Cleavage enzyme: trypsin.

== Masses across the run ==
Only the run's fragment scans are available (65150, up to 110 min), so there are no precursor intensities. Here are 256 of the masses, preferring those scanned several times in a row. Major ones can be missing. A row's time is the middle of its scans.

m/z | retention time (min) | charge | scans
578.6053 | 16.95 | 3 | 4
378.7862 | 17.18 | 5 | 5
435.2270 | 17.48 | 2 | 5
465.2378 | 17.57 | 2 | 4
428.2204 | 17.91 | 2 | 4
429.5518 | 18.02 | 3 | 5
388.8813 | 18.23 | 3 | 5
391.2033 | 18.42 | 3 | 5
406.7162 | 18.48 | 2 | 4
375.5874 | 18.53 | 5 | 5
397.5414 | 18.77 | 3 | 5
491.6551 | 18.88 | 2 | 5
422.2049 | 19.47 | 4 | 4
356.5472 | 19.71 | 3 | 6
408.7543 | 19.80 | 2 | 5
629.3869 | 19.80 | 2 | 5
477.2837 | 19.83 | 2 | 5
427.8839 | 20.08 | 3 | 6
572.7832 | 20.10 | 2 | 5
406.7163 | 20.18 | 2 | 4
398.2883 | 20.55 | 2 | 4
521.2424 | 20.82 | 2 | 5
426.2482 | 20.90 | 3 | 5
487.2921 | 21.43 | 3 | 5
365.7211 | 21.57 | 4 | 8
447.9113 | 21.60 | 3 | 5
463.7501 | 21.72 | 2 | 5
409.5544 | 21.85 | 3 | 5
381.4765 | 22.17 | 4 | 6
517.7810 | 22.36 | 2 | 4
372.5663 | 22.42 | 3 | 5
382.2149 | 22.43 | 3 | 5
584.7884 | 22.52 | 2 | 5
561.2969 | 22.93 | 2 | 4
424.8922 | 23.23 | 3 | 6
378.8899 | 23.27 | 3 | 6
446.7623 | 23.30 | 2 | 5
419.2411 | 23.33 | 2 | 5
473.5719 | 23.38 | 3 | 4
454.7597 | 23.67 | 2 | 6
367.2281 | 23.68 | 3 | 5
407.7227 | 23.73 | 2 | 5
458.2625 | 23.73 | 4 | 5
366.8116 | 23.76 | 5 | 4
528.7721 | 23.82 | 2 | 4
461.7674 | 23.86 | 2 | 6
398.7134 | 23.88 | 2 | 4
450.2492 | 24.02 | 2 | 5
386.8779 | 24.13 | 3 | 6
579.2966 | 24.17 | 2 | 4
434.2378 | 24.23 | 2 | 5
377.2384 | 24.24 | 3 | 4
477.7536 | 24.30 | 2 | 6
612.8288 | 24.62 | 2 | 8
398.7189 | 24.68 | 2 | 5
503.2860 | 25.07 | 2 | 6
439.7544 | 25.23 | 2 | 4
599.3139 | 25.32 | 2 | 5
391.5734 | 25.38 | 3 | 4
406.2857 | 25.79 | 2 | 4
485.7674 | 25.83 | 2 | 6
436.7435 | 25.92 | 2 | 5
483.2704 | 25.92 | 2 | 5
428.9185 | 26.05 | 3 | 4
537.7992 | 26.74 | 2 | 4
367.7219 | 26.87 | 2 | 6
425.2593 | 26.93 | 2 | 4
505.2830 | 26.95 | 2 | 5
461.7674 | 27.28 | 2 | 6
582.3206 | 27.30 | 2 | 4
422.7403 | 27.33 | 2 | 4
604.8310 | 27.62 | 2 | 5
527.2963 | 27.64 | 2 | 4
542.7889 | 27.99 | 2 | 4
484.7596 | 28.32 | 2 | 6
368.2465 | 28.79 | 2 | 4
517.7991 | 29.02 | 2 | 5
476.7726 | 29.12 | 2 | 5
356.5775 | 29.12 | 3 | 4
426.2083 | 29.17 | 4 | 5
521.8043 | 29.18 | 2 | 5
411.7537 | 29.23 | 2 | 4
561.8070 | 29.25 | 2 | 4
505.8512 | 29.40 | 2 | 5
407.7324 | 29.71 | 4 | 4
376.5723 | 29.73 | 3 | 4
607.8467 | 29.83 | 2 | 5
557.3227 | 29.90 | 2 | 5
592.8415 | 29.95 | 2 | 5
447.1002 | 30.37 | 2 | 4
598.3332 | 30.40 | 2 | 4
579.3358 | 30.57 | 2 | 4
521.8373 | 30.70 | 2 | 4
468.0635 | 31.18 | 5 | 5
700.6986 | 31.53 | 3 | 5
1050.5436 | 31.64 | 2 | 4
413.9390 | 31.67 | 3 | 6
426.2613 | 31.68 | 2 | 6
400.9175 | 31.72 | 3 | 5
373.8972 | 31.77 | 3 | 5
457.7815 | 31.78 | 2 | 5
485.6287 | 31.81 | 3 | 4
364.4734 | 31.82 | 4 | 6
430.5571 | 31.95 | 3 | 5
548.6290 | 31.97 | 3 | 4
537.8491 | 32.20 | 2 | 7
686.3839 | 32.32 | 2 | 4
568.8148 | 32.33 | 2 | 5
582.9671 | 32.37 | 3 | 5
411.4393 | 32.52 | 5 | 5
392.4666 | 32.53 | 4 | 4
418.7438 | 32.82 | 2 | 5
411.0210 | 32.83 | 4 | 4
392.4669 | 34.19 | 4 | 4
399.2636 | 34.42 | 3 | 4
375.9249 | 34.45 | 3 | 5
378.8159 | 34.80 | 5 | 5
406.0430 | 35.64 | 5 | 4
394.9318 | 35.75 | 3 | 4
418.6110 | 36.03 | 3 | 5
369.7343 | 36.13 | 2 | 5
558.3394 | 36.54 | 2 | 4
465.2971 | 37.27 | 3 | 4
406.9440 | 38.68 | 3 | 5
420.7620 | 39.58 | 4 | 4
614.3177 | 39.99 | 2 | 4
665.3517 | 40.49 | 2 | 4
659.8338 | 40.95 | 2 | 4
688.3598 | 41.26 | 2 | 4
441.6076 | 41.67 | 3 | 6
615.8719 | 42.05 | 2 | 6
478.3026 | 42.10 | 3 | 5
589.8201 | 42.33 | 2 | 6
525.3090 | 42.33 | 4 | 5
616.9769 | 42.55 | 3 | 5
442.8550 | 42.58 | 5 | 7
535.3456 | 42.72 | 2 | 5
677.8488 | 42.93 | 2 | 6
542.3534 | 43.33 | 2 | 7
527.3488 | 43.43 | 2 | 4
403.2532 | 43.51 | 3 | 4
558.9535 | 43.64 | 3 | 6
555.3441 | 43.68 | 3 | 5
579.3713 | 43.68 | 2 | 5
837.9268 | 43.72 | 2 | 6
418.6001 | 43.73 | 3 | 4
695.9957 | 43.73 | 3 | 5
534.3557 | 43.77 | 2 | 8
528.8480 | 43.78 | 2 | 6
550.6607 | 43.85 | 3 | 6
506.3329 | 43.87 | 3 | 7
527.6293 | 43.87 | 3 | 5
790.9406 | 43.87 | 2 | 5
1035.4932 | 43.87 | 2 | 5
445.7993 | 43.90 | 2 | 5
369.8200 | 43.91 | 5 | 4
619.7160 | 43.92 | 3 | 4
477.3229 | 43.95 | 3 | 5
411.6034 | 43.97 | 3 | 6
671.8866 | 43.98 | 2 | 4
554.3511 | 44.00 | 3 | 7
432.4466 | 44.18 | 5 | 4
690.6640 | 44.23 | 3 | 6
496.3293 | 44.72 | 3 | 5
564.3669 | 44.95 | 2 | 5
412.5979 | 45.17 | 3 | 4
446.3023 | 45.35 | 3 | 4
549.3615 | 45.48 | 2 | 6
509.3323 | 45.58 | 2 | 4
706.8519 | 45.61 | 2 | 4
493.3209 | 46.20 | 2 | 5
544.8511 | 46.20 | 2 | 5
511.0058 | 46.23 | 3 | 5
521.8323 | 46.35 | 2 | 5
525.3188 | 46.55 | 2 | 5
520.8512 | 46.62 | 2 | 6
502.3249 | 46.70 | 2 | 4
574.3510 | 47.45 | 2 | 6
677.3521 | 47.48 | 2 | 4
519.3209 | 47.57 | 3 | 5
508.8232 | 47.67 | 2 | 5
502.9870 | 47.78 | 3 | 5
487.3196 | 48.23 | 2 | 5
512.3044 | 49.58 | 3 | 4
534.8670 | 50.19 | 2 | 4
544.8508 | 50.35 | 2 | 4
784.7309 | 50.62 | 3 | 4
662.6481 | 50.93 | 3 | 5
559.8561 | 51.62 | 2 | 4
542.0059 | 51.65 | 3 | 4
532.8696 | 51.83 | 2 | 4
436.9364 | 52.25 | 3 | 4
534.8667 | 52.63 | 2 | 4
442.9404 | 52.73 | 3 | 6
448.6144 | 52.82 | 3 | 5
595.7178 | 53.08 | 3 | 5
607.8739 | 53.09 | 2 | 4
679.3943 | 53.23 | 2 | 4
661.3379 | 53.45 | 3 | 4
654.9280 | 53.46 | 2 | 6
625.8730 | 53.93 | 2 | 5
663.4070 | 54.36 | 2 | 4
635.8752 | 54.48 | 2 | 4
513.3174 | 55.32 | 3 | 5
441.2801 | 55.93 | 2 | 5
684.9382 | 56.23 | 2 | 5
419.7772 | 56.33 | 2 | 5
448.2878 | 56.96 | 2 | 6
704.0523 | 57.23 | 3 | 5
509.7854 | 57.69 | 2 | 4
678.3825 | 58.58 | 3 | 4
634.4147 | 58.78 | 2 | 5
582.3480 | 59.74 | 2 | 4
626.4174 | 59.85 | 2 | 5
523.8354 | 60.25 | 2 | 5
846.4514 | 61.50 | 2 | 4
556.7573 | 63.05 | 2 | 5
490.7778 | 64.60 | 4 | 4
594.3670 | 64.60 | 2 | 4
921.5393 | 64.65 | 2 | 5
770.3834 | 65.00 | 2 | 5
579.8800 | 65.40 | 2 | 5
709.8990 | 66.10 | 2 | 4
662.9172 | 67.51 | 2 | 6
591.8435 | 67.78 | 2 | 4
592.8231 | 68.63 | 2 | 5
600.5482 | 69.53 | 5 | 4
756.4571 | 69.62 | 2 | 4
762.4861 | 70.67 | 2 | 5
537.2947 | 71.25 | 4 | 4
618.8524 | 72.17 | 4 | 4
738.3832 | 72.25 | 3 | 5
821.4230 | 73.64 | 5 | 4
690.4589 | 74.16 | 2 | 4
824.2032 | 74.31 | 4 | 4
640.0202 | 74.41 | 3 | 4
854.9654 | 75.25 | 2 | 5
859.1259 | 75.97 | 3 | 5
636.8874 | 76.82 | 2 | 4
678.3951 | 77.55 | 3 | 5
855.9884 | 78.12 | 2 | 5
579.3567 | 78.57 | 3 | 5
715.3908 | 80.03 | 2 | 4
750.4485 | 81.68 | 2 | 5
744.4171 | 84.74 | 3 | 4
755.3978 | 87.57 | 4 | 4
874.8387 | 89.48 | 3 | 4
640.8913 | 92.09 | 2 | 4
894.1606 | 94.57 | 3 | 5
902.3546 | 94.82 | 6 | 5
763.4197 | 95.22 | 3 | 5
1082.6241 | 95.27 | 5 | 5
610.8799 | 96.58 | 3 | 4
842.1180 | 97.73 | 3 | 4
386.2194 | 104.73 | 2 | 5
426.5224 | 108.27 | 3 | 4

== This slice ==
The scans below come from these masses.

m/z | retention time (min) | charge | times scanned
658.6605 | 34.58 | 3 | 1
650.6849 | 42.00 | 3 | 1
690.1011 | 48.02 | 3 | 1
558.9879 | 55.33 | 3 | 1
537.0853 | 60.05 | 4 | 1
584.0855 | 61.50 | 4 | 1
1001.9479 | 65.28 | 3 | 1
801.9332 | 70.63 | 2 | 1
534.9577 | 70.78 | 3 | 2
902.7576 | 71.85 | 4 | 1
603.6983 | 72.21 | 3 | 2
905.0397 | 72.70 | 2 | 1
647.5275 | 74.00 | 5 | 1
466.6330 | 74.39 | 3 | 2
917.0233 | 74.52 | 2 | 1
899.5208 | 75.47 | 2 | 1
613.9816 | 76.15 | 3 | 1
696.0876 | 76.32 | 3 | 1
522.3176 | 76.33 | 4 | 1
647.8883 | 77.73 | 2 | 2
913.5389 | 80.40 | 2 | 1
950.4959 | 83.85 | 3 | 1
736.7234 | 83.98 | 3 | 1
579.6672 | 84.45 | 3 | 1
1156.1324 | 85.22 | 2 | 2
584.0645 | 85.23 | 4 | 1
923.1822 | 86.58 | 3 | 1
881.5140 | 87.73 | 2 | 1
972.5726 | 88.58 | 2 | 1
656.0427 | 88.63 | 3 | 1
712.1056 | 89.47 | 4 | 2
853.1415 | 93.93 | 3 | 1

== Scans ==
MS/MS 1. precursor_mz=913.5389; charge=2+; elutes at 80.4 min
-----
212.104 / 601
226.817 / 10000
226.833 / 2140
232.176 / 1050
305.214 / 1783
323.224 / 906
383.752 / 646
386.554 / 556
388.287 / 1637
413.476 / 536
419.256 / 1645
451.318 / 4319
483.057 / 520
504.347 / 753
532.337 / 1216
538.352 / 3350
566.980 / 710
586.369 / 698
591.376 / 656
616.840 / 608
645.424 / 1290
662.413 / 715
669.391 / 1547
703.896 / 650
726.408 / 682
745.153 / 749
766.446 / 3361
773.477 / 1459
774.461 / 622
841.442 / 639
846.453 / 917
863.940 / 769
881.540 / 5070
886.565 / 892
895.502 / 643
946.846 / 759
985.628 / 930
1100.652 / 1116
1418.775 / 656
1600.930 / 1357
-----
Fragment ions: whole tag (305.214), b1+ (419.256), y1+ (451.318), a2+ (504.347), b2+ (532.337), y3-CH4SO+ (591.376), b3+ (645.424), y4-CH4SO+ (662.413), y4+ (726.408), b4+ (773.477), y5+ (841.442), parent-CH4SO++ (881.540), b5+ (886.565), b6+ (985.628), b7+ (1100.652)
Candidate: [TMTpro]-NIIQLVDAGM[Oxidation]K[TMTpro]
Match confidence: almost certain, 99%
Other candidates: -

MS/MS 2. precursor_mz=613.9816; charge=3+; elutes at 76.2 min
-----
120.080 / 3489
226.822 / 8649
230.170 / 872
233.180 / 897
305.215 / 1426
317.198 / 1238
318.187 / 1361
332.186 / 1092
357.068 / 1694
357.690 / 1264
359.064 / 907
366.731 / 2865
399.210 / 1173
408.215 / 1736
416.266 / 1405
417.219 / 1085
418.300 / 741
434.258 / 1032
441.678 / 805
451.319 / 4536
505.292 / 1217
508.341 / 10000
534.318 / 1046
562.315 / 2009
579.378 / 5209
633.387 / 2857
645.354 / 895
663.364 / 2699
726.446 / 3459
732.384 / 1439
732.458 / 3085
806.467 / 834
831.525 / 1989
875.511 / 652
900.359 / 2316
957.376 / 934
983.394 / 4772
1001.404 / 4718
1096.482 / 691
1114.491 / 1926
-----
Fragment ions: no assignments
Candidate: no peptide assigned

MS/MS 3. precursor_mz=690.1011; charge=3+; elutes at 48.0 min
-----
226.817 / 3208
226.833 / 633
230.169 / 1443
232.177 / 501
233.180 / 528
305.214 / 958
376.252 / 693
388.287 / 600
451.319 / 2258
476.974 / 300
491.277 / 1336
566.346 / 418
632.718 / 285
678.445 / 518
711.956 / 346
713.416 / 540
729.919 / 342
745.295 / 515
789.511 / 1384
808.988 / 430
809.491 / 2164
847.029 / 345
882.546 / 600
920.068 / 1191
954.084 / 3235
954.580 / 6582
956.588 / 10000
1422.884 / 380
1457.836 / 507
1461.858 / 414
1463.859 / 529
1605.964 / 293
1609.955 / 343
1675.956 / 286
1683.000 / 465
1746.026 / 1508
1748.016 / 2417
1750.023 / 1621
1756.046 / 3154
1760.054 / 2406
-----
Fragment ions: whole tag (305.214), b1+ (376.252), y1+ (451.319), b2+ (491.277), y2+ (566.346), b4++ (678.445), y3+ (713.416), y5++ (789.511), b6++ (809.491), y6++ (847.029)
Candidate: [TMTpro]-ADK[TMTpro]K[TMTpro]FDK[TMTpro]
Match confidence: almost certain, 99%
Other candidates: -

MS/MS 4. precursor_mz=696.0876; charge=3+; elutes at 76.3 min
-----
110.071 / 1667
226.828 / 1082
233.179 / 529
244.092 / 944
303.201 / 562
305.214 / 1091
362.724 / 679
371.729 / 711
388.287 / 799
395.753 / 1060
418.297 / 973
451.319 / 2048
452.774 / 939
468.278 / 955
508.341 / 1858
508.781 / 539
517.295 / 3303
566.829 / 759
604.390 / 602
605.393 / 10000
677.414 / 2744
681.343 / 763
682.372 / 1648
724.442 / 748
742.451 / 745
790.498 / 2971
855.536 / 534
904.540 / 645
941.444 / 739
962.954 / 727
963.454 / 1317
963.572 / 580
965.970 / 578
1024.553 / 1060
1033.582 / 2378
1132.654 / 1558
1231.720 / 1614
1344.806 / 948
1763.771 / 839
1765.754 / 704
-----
Fragment ions: H immonium (110.071), internal NE (244.092), y3++ (303.201), whole tag (305.214), y4++ (371.729), b1+ (418.297), y1+ (451.319), y2+ (508.341), y3+ (605.393), b4+ (677.414), y4-H2O+ (724.442), y4+ (742.451), b5+ (790.498), y5+ (855.536), b6+ (904.540), b7+ (1033.582), b8+ (1132.654), b9+ (1231.720), b10+ (1344.806)
Candidate: [TMTpro]-ISTAINEVVLHPGK[TMTpro]
Match confidence: almost certain, 99%
Other candidates: -

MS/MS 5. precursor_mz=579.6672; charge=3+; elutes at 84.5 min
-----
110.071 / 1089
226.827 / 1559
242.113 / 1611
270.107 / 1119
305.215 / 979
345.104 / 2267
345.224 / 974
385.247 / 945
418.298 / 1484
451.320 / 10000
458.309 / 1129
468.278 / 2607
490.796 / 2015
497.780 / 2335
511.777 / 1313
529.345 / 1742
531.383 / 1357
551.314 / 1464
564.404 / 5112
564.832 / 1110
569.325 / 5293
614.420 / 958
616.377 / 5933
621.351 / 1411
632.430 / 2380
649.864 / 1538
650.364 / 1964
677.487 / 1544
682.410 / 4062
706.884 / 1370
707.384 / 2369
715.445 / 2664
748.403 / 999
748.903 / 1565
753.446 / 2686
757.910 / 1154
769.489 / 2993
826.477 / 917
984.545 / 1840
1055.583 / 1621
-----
Fragment ions: internal GTE[Dehydrated] (270.107), whole tag (305.215), y3+ (345.224), internal SALL (385.247), y4+ (458.309), b1+ (468.278), y5+ (529.345), b2-H2O+ (551.314), b2+ (569.325), y6+ (616.377), b3+ (682.410), y7+ (715.445), b4+ (753.446), y8+ (826.477), y10+ (984.545), y11+ (1055.583)
Candidate: [TMTpro]-YTLAGTE[Dehydrated]VSALLGR
Match confidence: about even, 50%
Other candidates: [TMTpro]-YTLAGT[Dehydrated]EVSALLGR (about even, 40%)
The doubt is over which residue is modified.

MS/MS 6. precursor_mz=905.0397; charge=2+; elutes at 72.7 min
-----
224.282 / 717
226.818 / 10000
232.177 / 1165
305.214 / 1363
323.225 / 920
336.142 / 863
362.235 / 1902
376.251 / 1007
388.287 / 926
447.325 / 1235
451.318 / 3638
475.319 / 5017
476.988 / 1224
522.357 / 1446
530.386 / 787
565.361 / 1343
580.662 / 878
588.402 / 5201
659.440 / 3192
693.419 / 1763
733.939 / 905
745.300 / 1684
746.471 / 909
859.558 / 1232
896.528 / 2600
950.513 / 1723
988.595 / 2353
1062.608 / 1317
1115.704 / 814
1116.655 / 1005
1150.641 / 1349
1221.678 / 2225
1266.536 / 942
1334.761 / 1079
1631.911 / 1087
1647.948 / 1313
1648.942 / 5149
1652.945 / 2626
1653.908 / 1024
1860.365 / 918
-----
Fragment ions: whole tag (305.214), b1+ (362.235), a2+ (447.325), y1+ (451.318), b2+ (475.319), y2+ (565.361), b3+ (588.402), b4+ (659.440), y3+ (693.419), b5+ (746.471), b6+ (859.558), parent-NH3++ (896.528), y5+ (950.513), b7+ (988.595), b8+ (1116.655), y7+ (1150.641), y8+ (1221.678), y9+ (1334.761)
Candidate: [TMTpro]-GILASIEQQNK[TMTpro]
Match confidence: almost certain, 99%
Other candidates: -

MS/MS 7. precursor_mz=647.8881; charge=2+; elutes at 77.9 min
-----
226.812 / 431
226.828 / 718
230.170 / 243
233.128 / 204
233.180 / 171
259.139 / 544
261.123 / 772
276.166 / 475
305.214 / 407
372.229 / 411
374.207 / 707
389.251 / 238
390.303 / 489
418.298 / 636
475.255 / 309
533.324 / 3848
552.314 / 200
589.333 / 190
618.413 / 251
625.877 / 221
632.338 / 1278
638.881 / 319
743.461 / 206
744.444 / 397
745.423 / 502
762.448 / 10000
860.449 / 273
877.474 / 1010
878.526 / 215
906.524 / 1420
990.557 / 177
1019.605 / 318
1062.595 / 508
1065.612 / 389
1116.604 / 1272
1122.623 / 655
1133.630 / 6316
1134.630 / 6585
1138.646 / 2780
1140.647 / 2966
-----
Fragment ions: internal PY-CO (233.128), y2-NH3+ (259.139), internal PY (261.123), y2+ (276.166), whole tag (305.214), internal IPY (374.207), y3+ (389.251), a1+ (390.303), b1+ (418.298), internal PYIT (475.255), b2+ (533.324), y4+ (552.314), a3+ (618.413), y5-NH3+ (632.338), parent-H2O++ (638.881), b4+ (743.461), y6-H2O+ (744.444), y6-NH3+ (745.423), y6+ (762.448), y7-NH3+ (860.449), y7+ (877.474), a5+ (878.526), b5+ (906.524), b6+ (1019.605)
Candidate: [TMTpro]-IDIPYITR
Match confidence: almost certain, 99%
Other candidates: -

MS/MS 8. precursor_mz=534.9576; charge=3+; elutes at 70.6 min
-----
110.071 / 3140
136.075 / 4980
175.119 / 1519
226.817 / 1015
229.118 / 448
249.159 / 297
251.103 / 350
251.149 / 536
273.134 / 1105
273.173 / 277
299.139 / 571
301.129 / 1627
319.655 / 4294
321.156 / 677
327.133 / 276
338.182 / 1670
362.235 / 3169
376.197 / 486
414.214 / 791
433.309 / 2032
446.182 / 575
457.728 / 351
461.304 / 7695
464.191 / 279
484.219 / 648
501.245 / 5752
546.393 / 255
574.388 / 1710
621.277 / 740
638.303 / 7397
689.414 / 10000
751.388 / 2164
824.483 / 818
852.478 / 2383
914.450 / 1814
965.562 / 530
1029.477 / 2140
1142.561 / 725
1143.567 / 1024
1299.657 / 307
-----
Fragment ions: H immonium (110.071), Y immonium (136.075), y1+ (175.119), internal ID (229.118), internal LH (251.149), internal HY-CO (273.134), internal YY-CO (299.139), internal HY (301.129), y4++ (319.655), y2-NH3+ (321.156), internal YY (327.133), y2+ (338.182), b1+ (362.235), y5++ (376.197), internal YLH (414.214), a2+ (433.309), y6++ (457.728), b2+ (461.304), internal HYY (464.191), y3-NH3+ (484.219), y3+ (501.245), a3+ (546.393), b3+ (574.388), y4-NH3+ (621.277), y4+ (638.303), b4+ (689.414), y5+ (751.388), a5+ (824.483), b5+ (852.478), y6+ (914.450), b6+ (965.562), y7+ (1029.477), y8+ (1142.561), y8+ isotope (1143.567)
Candidate: [TMTpro]-GVIDYLHYYR
Match confidence: almost certain, 99%
Other candidates: -

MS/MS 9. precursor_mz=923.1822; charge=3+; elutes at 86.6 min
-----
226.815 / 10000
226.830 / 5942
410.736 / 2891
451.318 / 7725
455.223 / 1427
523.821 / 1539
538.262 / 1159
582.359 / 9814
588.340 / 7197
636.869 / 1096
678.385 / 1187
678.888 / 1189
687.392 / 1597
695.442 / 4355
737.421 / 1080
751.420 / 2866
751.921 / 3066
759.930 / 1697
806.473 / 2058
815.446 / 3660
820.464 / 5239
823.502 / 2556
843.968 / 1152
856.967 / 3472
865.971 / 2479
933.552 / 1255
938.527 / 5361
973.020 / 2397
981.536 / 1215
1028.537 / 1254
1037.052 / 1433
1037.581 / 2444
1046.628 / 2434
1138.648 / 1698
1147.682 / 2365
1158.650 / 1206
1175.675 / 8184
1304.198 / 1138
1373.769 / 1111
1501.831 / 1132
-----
Fragment ions: b4++ (410.736), y1+ (451.318), internal PTQQ (455.223), b6++ (523.821), y2+ (582.359), b7++ (588.340), b8++ (636.869), b9-H2O++ (678.385), b9-H2O++ isotope (678.888), b9++ (687.392), y3+ (695.442), b10++ (751.420), b10++ isotope (751.921), y4-NH3+ (806.473), b11++ (815.446), b4+ (820.464), y4+ (823.502), b12-H2O++ (856.967), b12++ (865.971), b5+ (933.552), y5+ (938.527), b14++ (973.020), b15-NH3++ (1028.537), b15++ (1037.052), b6+ (1046.628), y7+ (1138.648), a7+ (1147.682), b7-NH3+ (1158.650), b7+ (1175.675), b9+ (1373.769), b10+ (1501.831)
Candidate: [TMTpro]-RMLDILEPTQQTVDQLMK[TMTpro]
Match confidence: almost certain, 99%
Other candidates: -

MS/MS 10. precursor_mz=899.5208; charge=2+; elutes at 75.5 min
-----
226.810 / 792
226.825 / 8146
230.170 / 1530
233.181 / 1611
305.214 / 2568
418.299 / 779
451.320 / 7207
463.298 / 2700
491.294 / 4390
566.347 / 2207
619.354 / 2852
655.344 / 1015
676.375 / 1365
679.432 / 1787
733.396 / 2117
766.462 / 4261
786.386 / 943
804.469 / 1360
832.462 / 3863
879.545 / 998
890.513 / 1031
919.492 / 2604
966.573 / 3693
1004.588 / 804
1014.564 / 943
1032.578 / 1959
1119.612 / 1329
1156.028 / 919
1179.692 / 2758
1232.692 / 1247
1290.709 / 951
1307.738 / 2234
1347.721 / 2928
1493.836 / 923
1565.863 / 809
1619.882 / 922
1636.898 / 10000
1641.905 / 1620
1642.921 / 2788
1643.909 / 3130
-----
Fragment ions: whole tag (305.214), y1+ (451.320), a1+ (463.298), b1+ (491.294), y2+ (566.347), b2+ (619.354), b3+ (676.375), y3+ (679.432), b4+ (733.396), y4+ (766.462), a5+ (804.469), b5+ (832.462), y5+ (879.545), parent-H2O++ (890.513), b6+ (919.492), y6+ (966.573), a7+ (1004.588), b7-H2O+ (1014.564), b7+ (1032.578), b8+ (1119.612), y9+ (1179.692), b9+ (1232.692), y10-NH3+ (1290.709), y10+ (1307.738), b10+ (1347.721)
Candidate: [TMTpro]-WQGGVSLSLDK[TMTpro]
Match confidence: almost certain, 99%
Other candidates: -

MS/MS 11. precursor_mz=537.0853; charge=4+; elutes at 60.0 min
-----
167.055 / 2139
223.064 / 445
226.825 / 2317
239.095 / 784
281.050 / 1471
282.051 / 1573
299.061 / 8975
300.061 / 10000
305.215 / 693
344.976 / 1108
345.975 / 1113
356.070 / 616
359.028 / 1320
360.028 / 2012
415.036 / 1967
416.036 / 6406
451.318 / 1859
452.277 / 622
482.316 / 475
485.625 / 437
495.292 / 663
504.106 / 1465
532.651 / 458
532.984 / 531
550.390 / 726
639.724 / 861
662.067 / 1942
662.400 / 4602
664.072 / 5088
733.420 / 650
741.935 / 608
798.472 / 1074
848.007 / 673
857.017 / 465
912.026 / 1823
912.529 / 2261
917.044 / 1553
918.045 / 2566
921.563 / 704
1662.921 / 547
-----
Fragment ions: whole tag (305.215), y1+ (451.318), y5-H2O++ (452.277), b3-NH3++ (482.316), b8+++ (532.651), b8+++ isotope (532.984), y2+ (550.390), b7-NH3++ (733.420), b7++ (741.935), b8++ (798.472), b9++ (848.007), y5+ (921.563)
Candidate: [TMTpro]-SK[TMTpro]RPFEELVK[TMTpro]
Match confidence: highly likely, 90%
Other candidates: -

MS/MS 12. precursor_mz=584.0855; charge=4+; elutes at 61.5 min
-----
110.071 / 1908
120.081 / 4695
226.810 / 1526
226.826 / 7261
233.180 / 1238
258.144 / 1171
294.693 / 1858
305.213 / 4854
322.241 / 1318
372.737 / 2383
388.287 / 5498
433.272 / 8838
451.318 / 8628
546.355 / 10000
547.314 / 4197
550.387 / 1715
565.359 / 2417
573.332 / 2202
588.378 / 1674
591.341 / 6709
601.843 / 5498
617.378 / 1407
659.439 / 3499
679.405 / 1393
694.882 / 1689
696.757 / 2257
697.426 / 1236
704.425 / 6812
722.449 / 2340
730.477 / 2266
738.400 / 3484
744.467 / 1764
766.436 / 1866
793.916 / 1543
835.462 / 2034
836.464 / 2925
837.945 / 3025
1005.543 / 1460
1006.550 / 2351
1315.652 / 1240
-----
Fragment ions: H immonium (110.071), whole tag (305.213), b1+ (433.272), y1+ (451.318), b2+ (546.355), y7++ (601.843), b3+ (659.439), y8++ (694.882), b4+ (730.477), y9++ (738.400), y10-NH3++ (793.916), y11++ (837.945)
Candidate: [TMTpro]-QLIAQSWHTDEIRK[TMTpro]
Match confidence: almost certain, 99%
Other candidates: -
Probable second peptide in the scan: [TMTpro]-AGGTIMFSNNK[TMTpro]/3 at m/z 583.33, with y2+ (565.359), b4+ (591.341), y3+ (679.405), b5+ (704.425), y4+ (766.436), b6+ (835.462)

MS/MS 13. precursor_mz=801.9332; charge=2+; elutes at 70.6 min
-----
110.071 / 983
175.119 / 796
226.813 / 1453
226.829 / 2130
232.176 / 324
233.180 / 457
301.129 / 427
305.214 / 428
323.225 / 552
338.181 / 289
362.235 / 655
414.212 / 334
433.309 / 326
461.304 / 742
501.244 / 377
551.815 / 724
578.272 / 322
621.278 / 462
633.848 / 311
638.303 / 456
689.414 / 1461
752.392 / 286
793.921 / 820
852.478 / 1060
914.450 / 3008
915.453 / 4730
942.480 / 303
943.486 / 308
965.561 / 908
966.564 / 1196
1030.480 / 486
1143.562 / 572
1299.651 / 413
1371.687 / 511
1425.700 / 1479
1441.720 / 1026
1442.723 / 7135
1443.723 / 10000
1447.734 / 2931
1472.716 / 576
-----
The same neutral mass as scan 8, at another charge and at about the same time. The peaks in common include scan 8's b4+, b5+, b6+, y1+, y2+, y3+, y4+ and y6+.
Fragment ions: H immonium (110.071), y1+ (175.119), whole tag (305.214), y2+ (338.181), b1+ (362.235), internal YLH (414.212), a2+ (433.309), b2+ (461.304), y3+ (501.244), b7++ (551.815), y4-NH3+ (621.278), y4+ (638.303), b4+ (689.414), b5+ (852.478), y6+ (914.450), b6+ (965.561)
Candidate: [TMTpro]-GVIDYLHYYR
Match confidence: almost certain, 99%
Other candidates: -

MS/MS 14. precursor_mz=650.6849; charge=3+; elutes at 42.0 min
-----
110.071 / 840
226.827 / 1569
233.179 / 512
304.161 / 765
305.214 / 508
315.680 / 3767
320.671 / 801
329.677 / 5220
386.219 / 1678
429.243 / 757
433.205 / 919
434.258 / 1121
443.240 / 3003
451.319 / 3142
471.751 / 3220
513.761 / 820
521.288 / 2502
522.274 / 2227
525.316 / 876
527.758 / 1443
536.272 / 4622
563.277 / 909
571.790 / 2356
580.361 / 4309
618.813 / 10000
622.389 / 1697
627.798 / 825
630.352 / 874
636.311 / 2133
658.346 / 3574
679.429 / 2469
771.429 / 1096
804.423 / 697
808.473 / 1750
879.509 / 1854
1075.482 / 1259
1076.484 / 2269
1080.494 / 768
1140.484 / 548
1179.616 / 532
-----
Fragment ions: H immonium (110.071), whole tag (305.214), b3-H2O++ (320.671), b3++ (329.677), b4++ (386.219), b1+ (434.258), b5++ (443.240), y1+ (451.319), b6++ (471.751), b2+ (521.288), b7-NH3++ (527.758), b7++ (536.272), b8-NH3++ (563.277), b8++ (571.790), y2+ (580.361), b9-NH3++ (627.798), a3+ (630.352), b9++ (636.311), b3+ (658.346), y3+ (679.429), b4+ (771.429), y4+ (808.473), y5+ (879.509), y8+ (1179.616)
Candidate: [TMTpro]-ESHLNGEAEVEK[TMTpro]
Match confidence: almost certain, 99%
Other candidates: -

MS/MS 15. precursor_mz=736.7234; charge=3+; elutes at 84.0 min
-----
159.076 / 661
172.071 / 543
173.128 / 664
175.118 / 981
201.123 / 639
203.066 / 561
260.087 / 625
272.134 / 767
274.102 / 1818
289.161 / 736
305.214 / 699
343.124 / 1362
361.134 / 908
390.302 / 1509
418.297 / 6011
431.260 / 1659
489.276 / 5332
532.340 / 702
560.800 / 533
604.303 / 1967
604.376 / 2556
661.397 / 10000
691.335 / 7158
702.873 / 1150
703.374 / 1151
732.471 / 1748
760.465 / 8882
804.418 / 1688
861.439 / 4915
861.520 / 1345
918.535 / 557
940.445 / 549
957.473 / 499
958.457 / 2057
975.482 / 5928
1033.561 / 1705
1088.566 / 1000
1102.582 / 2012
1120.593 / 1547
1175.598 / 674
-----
Fragment ions: internal TG (159.076), internal NG (172.071), internal VT-CO (173.128), y1+ (175.118), internal VT (201.123), internal DS (203.066), internal GDS (260.087), y2-NH3+ (272.134), internal TGD (274.102), y2+ (289.161), whole tag (305.214), internal TGDS (361.134), a1+ (390.302), b1+ (418.297), y4+ (489.276), y5+ (604.303), b2+ (604.376), b3+ (661.397), y6+ (691.335), a4+ (732.471), b4+ (760.465), y7+ (804.418), y8+ (861.439), b5+ (861.520), b6+ (918.535), y9-H2O+ (957.473), y9-NH3+ (958.457), y9+ (975.482), b7+ (1033.561), y10+ (1088.566), b8-H2O+ (1102.582), b8+ (1120.593), y11+ (1175.598)
Candidate: [TMTpro]-IWGVTGDSLNGLSDSLNR
Match confidence: almost certain, 99%
Other candidates: -

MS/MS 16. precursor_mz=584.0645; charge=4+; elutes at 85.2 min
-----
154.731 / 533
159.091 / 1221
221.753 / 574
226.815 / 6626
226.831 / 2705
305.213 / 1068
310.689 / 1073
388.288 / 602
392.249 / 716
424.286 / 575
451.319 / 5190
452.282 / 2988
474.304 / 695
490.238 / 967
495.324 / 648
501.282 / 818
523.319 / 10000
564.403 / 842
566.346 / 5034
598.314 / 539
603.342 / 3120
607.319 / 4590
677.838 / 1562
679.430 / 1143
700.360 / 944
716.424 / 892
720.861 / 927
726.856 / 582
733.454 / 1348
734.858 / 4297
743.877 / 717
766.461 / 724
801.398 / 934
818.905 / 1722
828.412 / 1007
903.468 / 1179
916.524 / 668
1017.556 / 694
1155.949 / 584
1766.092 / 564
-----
Fragment ions: W immonium (159.091), whole tag (305.213), a1+ (424.286), y1+ (451.319), b1+ (452.282), a2+ (495.324), b2+ (523.319), y2+ (566.346), y8-H2O++ (598.314), y8++ (607.319), y3+ (679.430), y9++ (700.360), b4+ (733.454), y10++ (743.877), y4+ (766.461), b6-H2O+ (916.524)
Candidate: [TMTpro]-FAPLNSWPDNVSLDK[TMTpro] + a sodium ion in place of a proton (+21.982 Da) (site open)
Match confidence: highly likely, 90%
Other candidates: -

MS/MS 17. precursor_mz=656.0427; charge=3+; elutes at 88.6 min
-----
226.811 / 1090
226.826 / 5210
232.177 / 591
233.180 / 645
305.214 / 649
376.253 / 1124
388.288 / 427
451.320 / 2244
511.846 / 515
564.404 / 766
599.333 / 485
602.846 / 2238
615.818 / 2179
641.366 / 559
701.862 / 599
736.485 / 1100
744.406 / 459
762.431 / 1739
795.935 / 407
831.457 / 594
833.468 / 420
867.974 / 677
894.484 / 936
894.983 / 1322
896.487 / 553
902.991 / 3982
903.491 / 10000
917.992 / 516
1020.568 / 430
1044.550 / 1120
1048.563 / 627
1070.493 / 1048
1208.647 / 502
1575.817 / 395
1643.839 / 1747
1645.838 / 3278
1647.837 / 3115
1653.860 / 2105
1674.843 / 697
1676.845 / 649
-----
Fragment ions: whole tag (305.214), b1+ (376.253), y1+ (451.320), y2+ (564.404), y8++ (602.846), y4+ (736.485), b5+ (762.431), y12++ (795.935), b6+ (833.468), y6+ (1020.568)
Candidate: [TMTpro]-ATGLDALFDATIK[TMTpro] with a sodium ion in place of a proton (+21.982 Da); the site is not settled
Match confidence: more likely than not, 65%
Other candidates: [TMTpro]-ATGLDALFDATLK[TMTpro] and a sodium ion in place of a proton (+21.982 Da), position not fixed by the fragments (less likely, 25%)
Mass alone cannot separate the I and L versions.

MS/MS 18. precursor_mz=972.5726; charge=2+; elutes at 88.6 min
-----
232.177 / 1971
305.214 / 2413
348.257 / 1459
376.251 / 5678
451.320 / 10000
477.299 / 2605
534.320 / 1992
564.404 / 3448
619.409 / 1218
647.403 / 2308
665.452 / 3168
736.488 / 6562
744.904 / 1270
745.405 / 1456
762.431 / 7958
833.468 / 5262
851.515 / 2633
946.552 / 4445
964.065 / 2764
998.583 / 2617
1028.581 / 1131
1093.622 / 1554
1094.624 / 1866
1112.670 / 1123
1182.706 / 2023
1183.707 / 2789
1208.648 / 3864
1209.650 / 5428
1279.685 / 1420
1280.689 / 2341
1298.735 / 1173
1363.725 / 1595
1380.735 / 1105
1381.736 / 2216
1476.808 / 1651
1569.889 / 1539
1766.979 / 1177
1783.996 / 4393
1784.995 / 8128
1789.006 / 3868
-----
Fragment ions: whole tag (305.214), a1+ (348.257), b1+ (376.251), y1+ (451.320), b2+ (477.299), b3+ (534.320), y2+ (564.404), a4+ (619.409), b4+ (647.403), y3+ (665.452), y4+ (736.488), b5+ (762.431), b6+ (833.468), y5+ (851.515), b7+ (946.552), y6+ (998.583), b8+ (1093.622), b8+ isotope (1094.624), y8+ (1182.706), y8+ isotope (1183.707), b9+ (1208.648), b9+ isotope (1209.650), b10+ (1279.685), b11+ (1380.735)
Candidate: [TMTpro]-ATGLDALFDATIK[TMTpro]
Match confidence: more likely than not, 65%
Other candidates: [TMTpro]-ATGLDALFDATLK[TMTpro] (less likely, 35%)
Mass alone cannot separate the I and L versions.

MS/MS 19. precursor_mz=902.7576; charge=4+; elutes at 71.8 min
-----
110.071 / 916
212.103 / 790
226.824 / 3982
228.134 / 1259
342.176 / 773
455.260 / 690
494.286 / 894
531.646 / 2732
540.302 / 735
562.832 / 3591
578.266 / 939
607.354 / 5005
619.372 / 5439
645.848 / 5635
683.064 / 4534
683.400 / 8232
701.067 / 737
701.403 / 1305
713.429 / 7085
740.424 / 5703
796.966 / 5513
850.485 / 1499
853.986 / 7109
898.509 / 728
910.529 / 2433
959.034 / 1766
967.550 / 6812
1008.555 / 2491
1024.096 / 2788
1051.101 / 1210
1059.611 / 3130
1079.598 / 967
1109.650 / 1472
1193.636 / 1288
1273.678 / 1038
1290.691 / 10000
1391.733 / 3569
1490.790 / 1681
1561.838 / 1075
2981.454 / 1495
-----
Fragment ions: H immonium (110.071), internal PN (212.103), internal NL (228.134), internal NLN (342.176), internal NLNL (455.260), y10++ (540.302), b5++ (562.832), internal PNAGTH (578.266), b6++ (619.372), y12++ (645.848), b7++ (683.400), y6+ (713.429), b8++ (740.424), b9++ (796.966), y7+ (850.485), b10++ (853.986), parent-NH3++++ (898.509), b11++ (910.529), b12-NH3++ (959.034), b12++ (967.550), y9+ (1008.555), b13++ (1024.096), b14-NH3++ (1051.101), b14++ (1059.611), y10+ (1079.598), y11+ (1193.636), y12+ (1290.691), y13+ (1391.733), y15+ (1561.838)
Candidate: [TMTpro]-NASDK[TMTpro]IQNLNLNLAVTPNAGTHPVQTLR
Match confidence: almost certain, 99%
Other candidates: -

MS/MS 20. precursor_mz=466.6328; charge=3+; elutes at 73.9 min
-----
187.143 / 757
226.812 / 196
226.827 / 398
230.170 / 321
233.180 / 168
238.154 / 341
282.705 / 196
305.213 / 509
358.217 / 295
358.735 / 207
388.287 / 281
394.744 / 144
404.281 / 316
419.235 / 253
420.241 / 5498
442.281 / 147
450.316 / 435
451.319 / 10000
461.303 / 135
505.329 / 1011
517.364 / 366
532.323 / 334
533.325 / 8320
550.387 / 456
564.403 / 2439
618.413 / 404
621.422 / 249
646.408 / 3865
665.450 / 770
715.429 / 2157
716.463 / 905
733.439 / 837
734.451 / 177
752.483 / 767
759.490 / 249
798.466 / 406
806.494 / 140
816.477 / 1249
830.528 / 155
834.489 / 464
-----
Fragment ions: y2++ (282.705), whole tag (305.213), b1+ (420.241), y1+ (451.319), a2+ (505.329), b2+ (533.325), y2+ (564.403), a3+ (618.413), b3+ (646.408), y3+ (665.450), b4-H2O+ (715.429), b4+ (733.439), y4+ (752.483), a5+ (806.494), b5-H2O+ (816.477), b5+ (834.489)
Candidate: [TMTpro]-DILSTIK[TMTpro]
Match confidence: highly likely, 95%
Other candidates: -

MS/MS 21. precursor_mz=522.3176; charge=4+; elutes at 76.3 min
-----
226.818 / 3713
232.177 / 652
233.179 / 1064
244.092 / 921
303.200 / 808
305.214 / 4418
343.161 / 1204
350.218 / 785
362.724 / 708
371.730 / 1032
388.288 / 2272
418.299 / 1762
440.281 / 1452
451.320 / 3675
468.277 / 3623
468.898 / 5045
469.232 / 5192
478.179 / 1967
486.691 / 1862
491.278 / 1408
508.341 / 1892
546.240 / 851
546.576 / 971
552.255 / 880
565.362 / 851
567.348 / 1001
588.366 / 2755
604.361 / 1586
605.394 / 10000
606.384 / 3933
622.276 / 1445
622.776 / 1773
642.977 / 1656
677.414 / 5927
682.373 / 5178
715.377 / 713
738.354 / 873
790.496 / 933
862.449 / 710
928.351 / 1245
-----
The same neutral mass as scan 4, in a different charge state and at about the same time. Recurring here: scan 4's b1+, b4+, b5+, y1+, y2+, y3+, y3++ and y4++.
Fragment ions: y3++ (303.200), whole tag (305.214), internal NEV (343.161), internal VLH (350.218), y4++ (371.730), b1+ (418.299), y1+ (451.320), y2+ (508.341), b3-H2O+ (588.366), y3+ (605.394), b3+ (606.384), b4+ (677.414), b5+ (790.496)
Candidate: [TMTpro]-ISTAINEVVLHPGK[TMTpro]
Match confidence: almost certain, 99%
Other candidates: -

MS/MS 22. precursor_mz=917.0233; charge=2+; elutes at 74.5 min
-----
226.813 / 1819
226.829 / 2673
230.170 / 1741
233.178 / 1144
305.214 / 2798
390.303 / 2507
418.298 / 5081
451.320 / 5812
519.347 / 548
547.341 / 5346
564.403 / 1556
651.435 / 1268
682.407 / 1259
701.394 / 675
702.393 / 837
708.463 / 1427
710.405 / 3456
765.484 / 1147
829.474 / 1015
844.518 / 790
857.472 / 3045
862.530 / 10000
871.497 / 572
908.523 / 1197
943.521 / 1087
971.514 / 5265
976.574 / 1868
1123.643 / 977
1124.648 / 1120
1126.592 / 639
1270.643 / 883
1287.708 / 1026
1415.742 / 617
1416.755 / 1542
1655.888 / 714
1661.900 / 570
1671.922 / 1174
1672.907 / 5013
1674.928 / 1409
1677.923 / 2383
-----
Fragment ions: whole tag (305.214), a1+ (390.303), b1+ (418.298), y1+ (451.320), a2+ (519.347), b2+ (547.341), y2+ (564.403), y3+ (651.435), a3+ (682.407), y4+ (708.463), b3+ (710.405), y5+ (765.484), a4+ (829.474), y6-H2O+ (844.518), b4+ (857.472), y6+ (862.530), a5+ (943.521), b5+ (971.514), y7+ (976.574), y8+ (1123.643), y8+ isotope (1124.648), y10+ (1415.742)
Candidate: [TMTpro]-IEYFNPGGSIK[TMTpro]
Match confidence: almost certain, 99%
Other candidates: -

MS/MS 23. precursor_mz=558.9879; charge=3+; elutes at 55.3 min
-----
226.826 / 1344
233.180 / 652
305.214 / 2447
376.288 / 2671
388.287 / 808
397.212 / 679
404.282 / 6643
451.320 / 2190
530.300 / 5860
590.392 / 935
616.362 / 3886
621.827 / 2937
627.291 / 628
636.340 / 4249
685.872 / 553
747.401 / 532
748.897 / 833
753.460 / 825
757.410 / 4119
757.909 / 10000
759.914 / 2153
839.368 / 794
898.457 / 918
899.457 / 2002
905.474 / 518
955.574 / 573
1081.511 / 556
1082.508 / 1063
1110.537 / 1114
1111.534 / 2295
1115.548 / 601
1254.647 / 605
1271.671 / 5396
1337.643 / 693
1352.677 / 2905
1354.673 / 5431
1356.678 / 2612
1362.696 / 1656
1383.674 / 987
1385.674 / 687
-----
Fragment ions: whole tag (305.214), a1+ (376.288), b1+ (404.282), y1+ (451.320), y6++ (530.300), y2-NH3+ (590.392), b3+ (616.362), y8++ (636.340), b4+ (747.401), y3-NH3+ (753.460), b6+ (905.474), y8-NH3+ (1254.647), y8+ (1271.671)
Candidate: [TMTpro]-VPDMSAYRK[TMTpro]
Match confidence: almost certain, 99%
Other candidates: -

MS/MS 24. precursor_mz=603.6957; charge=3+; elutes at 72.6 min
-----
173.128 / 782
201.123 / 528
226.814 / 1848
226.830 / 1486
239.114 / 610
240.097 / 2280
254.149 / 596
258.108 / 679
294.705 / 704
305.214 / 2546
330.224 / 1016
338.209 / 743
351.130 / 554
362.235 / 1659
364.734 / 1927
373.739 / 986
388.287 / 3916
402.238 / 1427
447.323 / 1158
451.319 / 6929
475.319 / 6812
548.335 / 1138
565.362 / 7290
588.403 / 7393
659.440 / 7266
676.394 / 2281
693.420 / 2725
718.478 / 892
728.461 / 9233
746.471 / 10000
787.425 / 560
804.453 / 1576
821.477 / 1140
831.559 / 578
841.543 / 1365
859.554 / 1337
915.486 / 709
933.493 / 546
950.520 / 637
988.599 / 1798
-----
The same neutral mass as scan 6, in a different charge state and at about the same time. The peaks in common include that scan's b4+, b5+, b6+, b7+, y1+, y2+, y3+ and y5+.
Fragment ions: internal SI-CO (173.128), internal SI (201.123), internal EQ-H2O (240.097), internal EQ (258.108), whole tag (305.214), b1+ (362.235), a2+ (447.323), y1+ (451.319), b2+ (475.319), y2-NH3+ (548.335), y2+ (565.362), b3+ (588.403), b4+ (659.440), y3-NH3+ (676.394), y3+ (693.420), a5+ (718.478), b5-H2O+ (728.461), b5+ (746.471), y4-NH3+ (804.453), y4+ (821.477), a6+ (831.559), b6-H2O+ (841.543), b6+ (859.554), y5-NH3+ (933.493), y5+ (950.520), b7+ (988.599)
Candidate: [TMTpro]-GILASIEQQNK[TMTpro]
Match confidence: almost certain, 99%
Other candidates: -

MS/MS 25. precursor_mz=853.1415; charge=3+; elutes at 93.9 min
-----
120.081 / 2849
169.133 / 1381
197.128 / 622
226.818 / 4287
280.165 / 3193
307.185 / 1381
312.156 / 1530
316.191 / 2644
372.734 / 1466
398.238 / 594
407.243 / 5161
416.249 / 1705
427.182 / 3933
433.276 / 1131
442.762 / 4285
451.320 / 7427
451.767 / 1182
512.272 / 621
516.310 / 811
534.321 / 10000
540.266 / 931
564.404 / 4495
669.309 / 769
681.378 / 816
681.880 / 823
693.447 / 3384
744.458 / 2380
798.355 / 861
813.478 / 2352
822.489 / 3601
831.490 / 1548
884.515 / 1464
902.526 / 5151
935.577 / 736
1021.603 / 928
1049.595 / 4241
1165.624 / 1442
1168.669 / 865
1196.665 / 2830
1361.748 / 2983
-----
Fragment ions: F immonium (120.081), internal PV-CO (169.133), internal PV (197.128), internal PVD (312.156), internal PVDD (427.182), b2+ (433.276), y1+ (451.320), b3-H2O+ (516.310), b3+ (534.321), internal PVDDL (540.266), y2+ (564.404), internal PVDDLE (669.309), y9++ (681.378), y9++ isotope (681.880), y3+ (693.447), b5+ (744.458), b6-H2O+ (813.478), y4+ (822.489), b6+ (831.490), b7-H2O+ (884.515), b7+ (902.526), y5+ (935.577), a8+ (1021.603), b8+ (1049.595), y7+ (1165.624), a9+ (1168.669), b9+ (1196.665), y9+ (1361.748)
Candidate: [TMTpro]-GATPLSAFFPVDDLEELK[TMTpro]
Match confidence: almost certain, 99%
Other candidates: -

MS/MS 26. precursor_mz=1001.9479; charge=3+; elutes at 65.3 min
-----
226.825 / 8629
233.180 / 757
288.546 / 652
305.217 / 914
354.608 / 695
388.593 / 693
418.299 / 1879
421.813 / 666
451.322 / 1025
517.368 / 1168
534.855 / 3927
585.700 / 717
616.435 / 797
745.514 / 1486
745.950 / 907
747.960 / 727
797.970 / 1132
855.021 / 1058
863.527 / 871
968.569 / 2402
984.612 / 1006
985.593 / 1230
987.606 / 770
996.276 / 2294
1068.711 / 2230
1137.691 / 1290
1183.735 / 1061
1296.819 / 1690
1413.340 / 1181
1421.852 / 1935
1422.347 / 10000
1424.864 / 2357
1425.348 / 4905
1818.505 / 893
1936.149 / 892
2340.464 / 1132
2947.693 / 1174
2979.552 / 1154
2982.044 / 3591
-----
Fragment ions: whole tag (305.217), b1+ (418.299), y1+ (451.322), b2+ (517.368), y5++ (534.855), b3+ (616.435), b9++ (797.970), y11-NH3++ (855.021), y11++ (863.527), b12++ (968.569), parent-NH3+++ (996.276), y5+ (1068.711), y6+ (1183.735), y7+ (1296.819), b12+ (1936.149)
Candidate: [TMTpro]-IVVDK[TMTpro]DNTTIIDGAGK[TMTpro]K[TMTpro]
Match confidence: almost certain, 99%
Other candidates: -

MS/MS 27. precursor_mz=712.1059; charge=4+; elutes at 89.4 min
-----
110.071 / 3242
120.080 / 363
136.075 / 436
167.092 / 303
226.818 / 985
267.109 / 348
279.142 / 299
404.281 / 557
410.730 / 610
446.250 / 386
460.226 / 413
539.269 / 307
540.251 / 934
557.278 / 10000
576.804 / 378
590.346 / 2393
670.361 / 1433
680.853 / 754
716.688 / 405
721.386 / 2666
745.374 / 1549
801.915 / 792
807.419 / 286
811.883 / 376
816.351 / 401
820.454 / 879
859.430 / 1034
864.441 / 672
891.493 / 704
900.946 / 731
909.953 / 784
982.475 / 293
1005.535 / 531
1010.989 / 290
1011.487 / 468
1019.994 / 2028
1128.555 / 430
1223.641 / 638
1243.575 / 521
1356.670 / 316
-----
Fragment ions: H immonium (110.071), F immonium (120.080), Y immonium (136.075), internal HE (267.109), y5++ (279.142), b1+ (404.281), y4+ (460.226), y5-NH3+ (540.251), y5+ (557.278), b3+ (590.346), y6+ (670.361), b10++ (680.853), b4+ (721.386), b11++ (745.374), b12++ (801.915), y7+ (807.419), y14++ (811.883), b5+ (820.454), b13++ (859.430), y8+ (864.441), b6+ (891.493), b14-H2O++ (900.946), b14++ (909.953), b15-H2O++ (982.475), b7+ (1005.535), b16-H2O++ (1010.989), b16-NH3++ (1011.487), b16++ (1019.994), y10+ (1128.555), b9+ (1223.641), y11+ (1243.575), y12+ (1356.670)
Candidate: [TMTpro]-VADMVANFAHEIDTYGHIPNGNR
Match confidence: almost certain, 99%
Other candidates: -

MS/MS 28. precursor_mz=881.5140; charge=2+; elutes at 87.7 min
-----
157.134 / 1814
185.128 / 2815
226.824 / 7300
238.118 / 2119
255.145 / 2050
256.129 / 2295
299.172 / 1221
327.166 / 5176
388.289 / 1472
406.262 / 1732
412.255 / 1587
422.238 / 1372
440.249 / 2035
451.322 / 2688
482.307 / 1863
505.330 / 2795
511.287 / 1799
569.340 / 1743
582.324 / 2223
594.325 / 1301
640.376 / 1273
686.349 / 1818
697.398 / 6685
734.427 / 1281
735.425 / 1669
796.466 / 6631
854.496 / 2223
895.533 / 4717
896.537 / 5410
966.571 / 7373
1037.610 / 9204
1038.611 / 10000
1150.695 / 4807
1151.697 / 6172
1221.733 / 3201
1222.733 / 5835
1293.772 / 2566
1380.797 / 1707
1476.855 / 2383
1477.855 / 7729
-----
Fragment ions: a2+ (157.134), b2+ (185.128), internal PSA-H2O (238.118), y2-NH3+ (255.145), internal PSA (256.129), internal PSAA (327.166), internal PSAAL (440.249), y4+ (482.307), internal PSAALA (511.287), y5+ (569.340), b7-H2O+ (594.325), y6+ (640.376), y7+ (697.398), y9+ (895.533), b11+ (966.571), y11+ (1037.610), y11+ isotope (1038.611), y12+ (1150.695), y12+ isotope (1151.697), y13+ (1221.733), y16+ (1476.855)
Candidate: ALTPSAALAAVVGASPLPR
Match confidence: almost certain, 99%
Other candidates: -

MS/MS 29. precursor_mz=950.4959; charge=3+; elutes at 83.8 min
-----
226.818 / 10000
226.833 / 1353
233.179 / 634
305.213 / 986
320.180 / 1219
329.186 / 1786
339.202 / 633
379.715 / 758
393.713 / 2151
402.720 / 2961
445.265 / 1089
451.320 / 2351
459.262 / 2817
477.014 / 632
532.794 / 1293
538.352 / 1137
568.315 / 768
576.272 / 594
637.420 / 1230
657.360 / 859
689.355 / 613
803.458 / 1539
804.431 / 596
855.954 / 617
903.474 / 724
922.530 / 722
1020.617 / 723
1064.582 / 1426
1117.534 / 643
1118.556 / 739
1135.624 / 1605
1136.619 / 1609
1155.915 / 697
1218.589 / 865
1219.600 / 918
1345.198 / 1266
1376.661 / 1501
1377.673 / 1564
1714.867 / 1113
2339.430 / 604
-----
Fragment ions: whole tag (305.213), b3-H2O++ (320.180), b3++ (329.186), internal PLQ (339.202), b4-H2O++ (393.713), b4++ (402.720), b5++ (459.262), b6++ (532.794), b7++ (568.315), y5+ (576.272), b3+ (657.360), y6+ (689.355), b4+ (804.431), b6+ (1064.582), y10+ (1117.534), b7+ (1135.624), b7+ isotope (1136.619), y11+ (1218.589), y11+ isotope (1219.600), y13+ (1376.661), y13+ isotope (1377.673), y16+ (1714.867)
Candidate: [TMTpro]-NHTFLFAPLQGTTAEEVLSAQDR
Match confidence: highly likely, 90%
Other candidates: -

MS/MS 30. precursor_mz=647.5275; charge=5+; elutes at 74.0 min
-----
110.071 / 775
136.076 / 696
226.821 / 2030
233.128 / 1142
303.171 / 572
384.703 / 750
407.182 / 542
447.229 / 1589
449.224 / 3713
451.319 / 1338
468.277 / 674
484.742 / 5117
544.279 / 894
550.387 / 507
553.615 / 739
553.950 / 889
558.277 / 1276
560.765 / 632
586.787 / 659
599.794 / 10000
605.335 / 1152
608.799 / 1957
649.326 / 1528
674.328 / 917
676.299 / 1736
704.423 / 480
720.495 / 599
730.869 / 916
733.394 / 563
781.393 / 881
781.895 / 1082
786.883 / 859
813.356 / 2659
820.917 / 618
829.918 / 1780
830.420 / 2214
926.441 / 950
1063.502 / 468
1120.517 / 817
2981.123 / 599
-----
Fragment ions: H immonium (110.071), Y immonium (136.076), b2++ (303.171), b3++ (384.703), y8++ (407.182), y4+ (447.229), b4++ (449.224), b1+ (468.277), b5++ (484.742), y16+++ (553.615), y16+++ isotope (553.950), b6++ (558.277), y11++ (560.765), b7-H2O++ (599.794), b2+ (605.335), b7++ (608.799), b8-H2O++ (649.326), y13++ (674.328), y7+ (676.299), y14++ (730.869), y15++ (781.393), y15++ isotope (781.895), y8+ (813.356), y16-H2O++ (820.917), y16++ (829.918), y16++ isotope (830.420), y9+ (926.441), y10+ (1063.502), y11+ (1120.517)
Candidate: [TMTpro]-YHYEAFTVPYPTLNLGHIHGGDASNR
Match confidence: almost certain, 99%
Other candidates: -

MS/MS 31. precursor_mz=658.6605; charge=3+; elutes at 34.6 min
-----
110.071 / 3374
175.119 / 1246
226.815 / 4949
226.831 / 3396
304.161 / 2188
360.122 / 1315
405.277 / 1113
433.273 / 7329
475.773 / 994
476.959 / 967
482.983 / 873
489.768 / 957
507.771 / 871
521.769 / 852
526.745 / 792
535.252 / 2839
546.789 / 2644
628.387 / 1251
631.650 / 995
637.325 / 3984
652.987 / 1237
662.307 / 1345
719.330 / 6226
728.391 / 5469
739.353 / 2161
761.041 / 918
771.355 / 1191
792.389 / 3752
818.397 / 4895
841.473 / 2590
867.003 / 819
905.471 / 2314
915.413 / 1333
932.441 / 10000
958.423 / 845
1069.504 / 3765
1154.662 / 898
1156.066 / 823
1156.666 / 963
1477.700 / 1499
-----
Fragment ions: H immonium (110.071), y1+ (175.119), y2+ (304.161), internal PM[Oxidation]D (360.122), a1+ (405.277), b1+ (433.273), b6++ (521.769), y9-NH3++ (526.745), y9++ (535.252), parent-CH4SO+++ (637.325), parent-NH3+++ (652.987), y5+ (662.307), y6+ (719.330), b4-CH4SO+ (728.391), y13-CH4SO++ (739.353), y13++ (771.355), b4+ (792.389), y7+ (818.397), b5-CH4SO+ (841.473), b5+ (905.471), y8-NH3+ (915.413), y8+ (932.441), y9+ (1069.504), y13-CH4SO+ (1477.700)
Candidate: [TMTpro]-QPM[Oxidation]DIHNVGTQEER
Match confidence: almost certain, 99%
Other candidates: -

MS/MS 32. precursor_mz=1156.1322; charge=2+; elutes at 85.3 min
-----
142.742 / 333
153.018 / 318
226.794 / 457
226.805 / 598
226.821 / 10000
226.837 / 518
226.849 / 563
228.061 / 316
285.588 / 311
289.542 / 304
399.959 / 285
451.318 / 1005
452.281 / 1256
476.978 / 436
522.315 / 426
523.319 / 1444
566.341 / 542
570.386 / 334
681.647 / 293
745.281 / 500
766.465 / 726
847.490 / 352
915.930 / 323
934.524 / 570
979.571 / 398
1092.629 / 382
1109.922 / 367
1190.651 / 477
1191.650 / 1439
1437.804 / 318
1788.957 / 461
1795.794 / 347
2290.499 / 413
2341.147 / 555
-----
Against scan 16, the neutral mass is about 21.98 Da lighter. The peaks in common include that scan's b1+, b2+, y1+, y2+ and y4+.
Fragment ions: y1+ (451.318), b1+ (452.281), b2+ (523.319), y2+ (566.341), y4+ (766.465), b5+ (847.490), b6+ (934.524), y6+ (979.571), y8+ (1191.650), y13+ (1788.957)
Candidate: [TMTpro]-FAPLNSWPDNVSLDK[TMTpro]
Match confidence: almost certain, 99%
Other candidates: -

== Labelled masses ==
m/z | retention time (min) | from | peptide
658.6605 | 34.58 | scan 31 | [TMTpro]-QPM[Oxidation]DIHNVGTQEER
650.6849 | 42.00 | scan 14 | [TMTpro]-ESHLNGEAEVEK[TMTpro]
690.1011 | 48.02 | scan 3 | [TMTpro]-ADK[TMTpro]K[TMTpro]FDK[TMTpro]
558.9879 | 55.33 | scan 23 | [TMTpro]-VPDMSAYRK[TMTpro]
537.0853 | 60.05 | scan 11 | [TMTpro]-SK[TMTpro]RPFEELVK[TMTpro]
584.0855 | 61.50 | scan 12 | [TMTpro]-QLIAQSWHTDEIRK[TMTpro]
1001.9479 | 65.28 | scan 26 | [TMTpro]-IVVDK[TMTpro]DNTTIIDGAGK[TMTpro]K[TMTpro]
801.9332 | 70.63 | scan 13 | [TMTpro]-GVIDYLHYYR
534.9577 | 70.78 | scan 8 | [TMTpro]-GVIDYLHYYR
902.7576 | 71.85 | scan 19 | [TMTpro]-NASDK[TMTpro]IQNLNLNLAVTPNAGTHPVQTLR
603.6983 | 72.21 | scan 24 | [TMTpro]-GILASIEQQNK[TMTpro]
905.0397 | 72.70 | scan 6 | [TMTpro]-GILASIEQQNK[TMTpro]
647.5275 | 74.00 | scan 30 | [TMTpro]-YHYEAFTVPYPTLNLGHIHGGDASNR
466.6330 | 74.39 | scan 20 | [TMTpro]-DILSTIK[TMTpro]
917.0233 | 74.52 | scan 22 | [TMTpro]-IEYFNPGGSIK[TMTpro]
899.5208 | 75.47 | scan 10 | [TMTpro]-WQGGVSLSLDK[TMTpro]
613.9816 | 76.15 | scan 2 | unknown
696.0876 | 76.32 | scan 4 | [TMTpro]-ISTAINEVVLHPGK[TMTpro]
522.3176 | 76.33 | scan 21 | [TMTpro]-ISTAINEVVLHPGK[TMTpro]
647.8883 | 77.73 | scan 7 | [TMTpro]-IDIPYITR
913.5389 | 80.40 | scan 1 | [TMTpro]-NIIQLVDAGM[Oxidation]K[TMTpro]
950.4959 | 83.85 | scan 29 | [TMTpro]-NHTFLFAPLQGTTAEEVLSAQDR
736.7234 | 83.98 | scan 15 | [TMTpro]-IWGVTGDSLNGLSDSLNR
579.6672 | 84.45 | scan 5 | [TMTpro]-YTLAGTE[Dehydrated]VSALLGR (site uncertain)
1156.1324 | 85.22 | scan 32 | [TMTpro]-FAPLNSWPDNVSLDK[TMTpro]
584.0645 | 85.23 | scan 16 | [TMTpro]-FAPLNSWPDNVSLDK[TMTpro] with a sodium ion in place of a proton (+21.982 Da) (unlocalised)
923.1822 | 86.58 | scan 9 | [TMTpro]-RMLDILEPTQQTVDQLMK[TMTpro]
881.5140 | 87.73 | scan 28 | ALTPSAALAAVVGASPLPR
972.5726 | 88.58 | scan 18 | [TMTpro]-ATGLDALFDATIK[TMTpro] (I or L uncertain)
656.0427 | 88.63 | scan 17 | [TMTpro]-ATGLDALFDATIK[TMTpro] with a sodium ion in place of a proton (+21.982 Da); the site is not settled (I or L uncertain)
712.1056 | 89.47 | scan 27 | [TMTpro]-VADMVANFAHEIDTYGHIPNGNR
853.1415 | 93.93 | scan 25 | [TMTpro]-GATPLSAFFPVDDLEELK[TMTpro]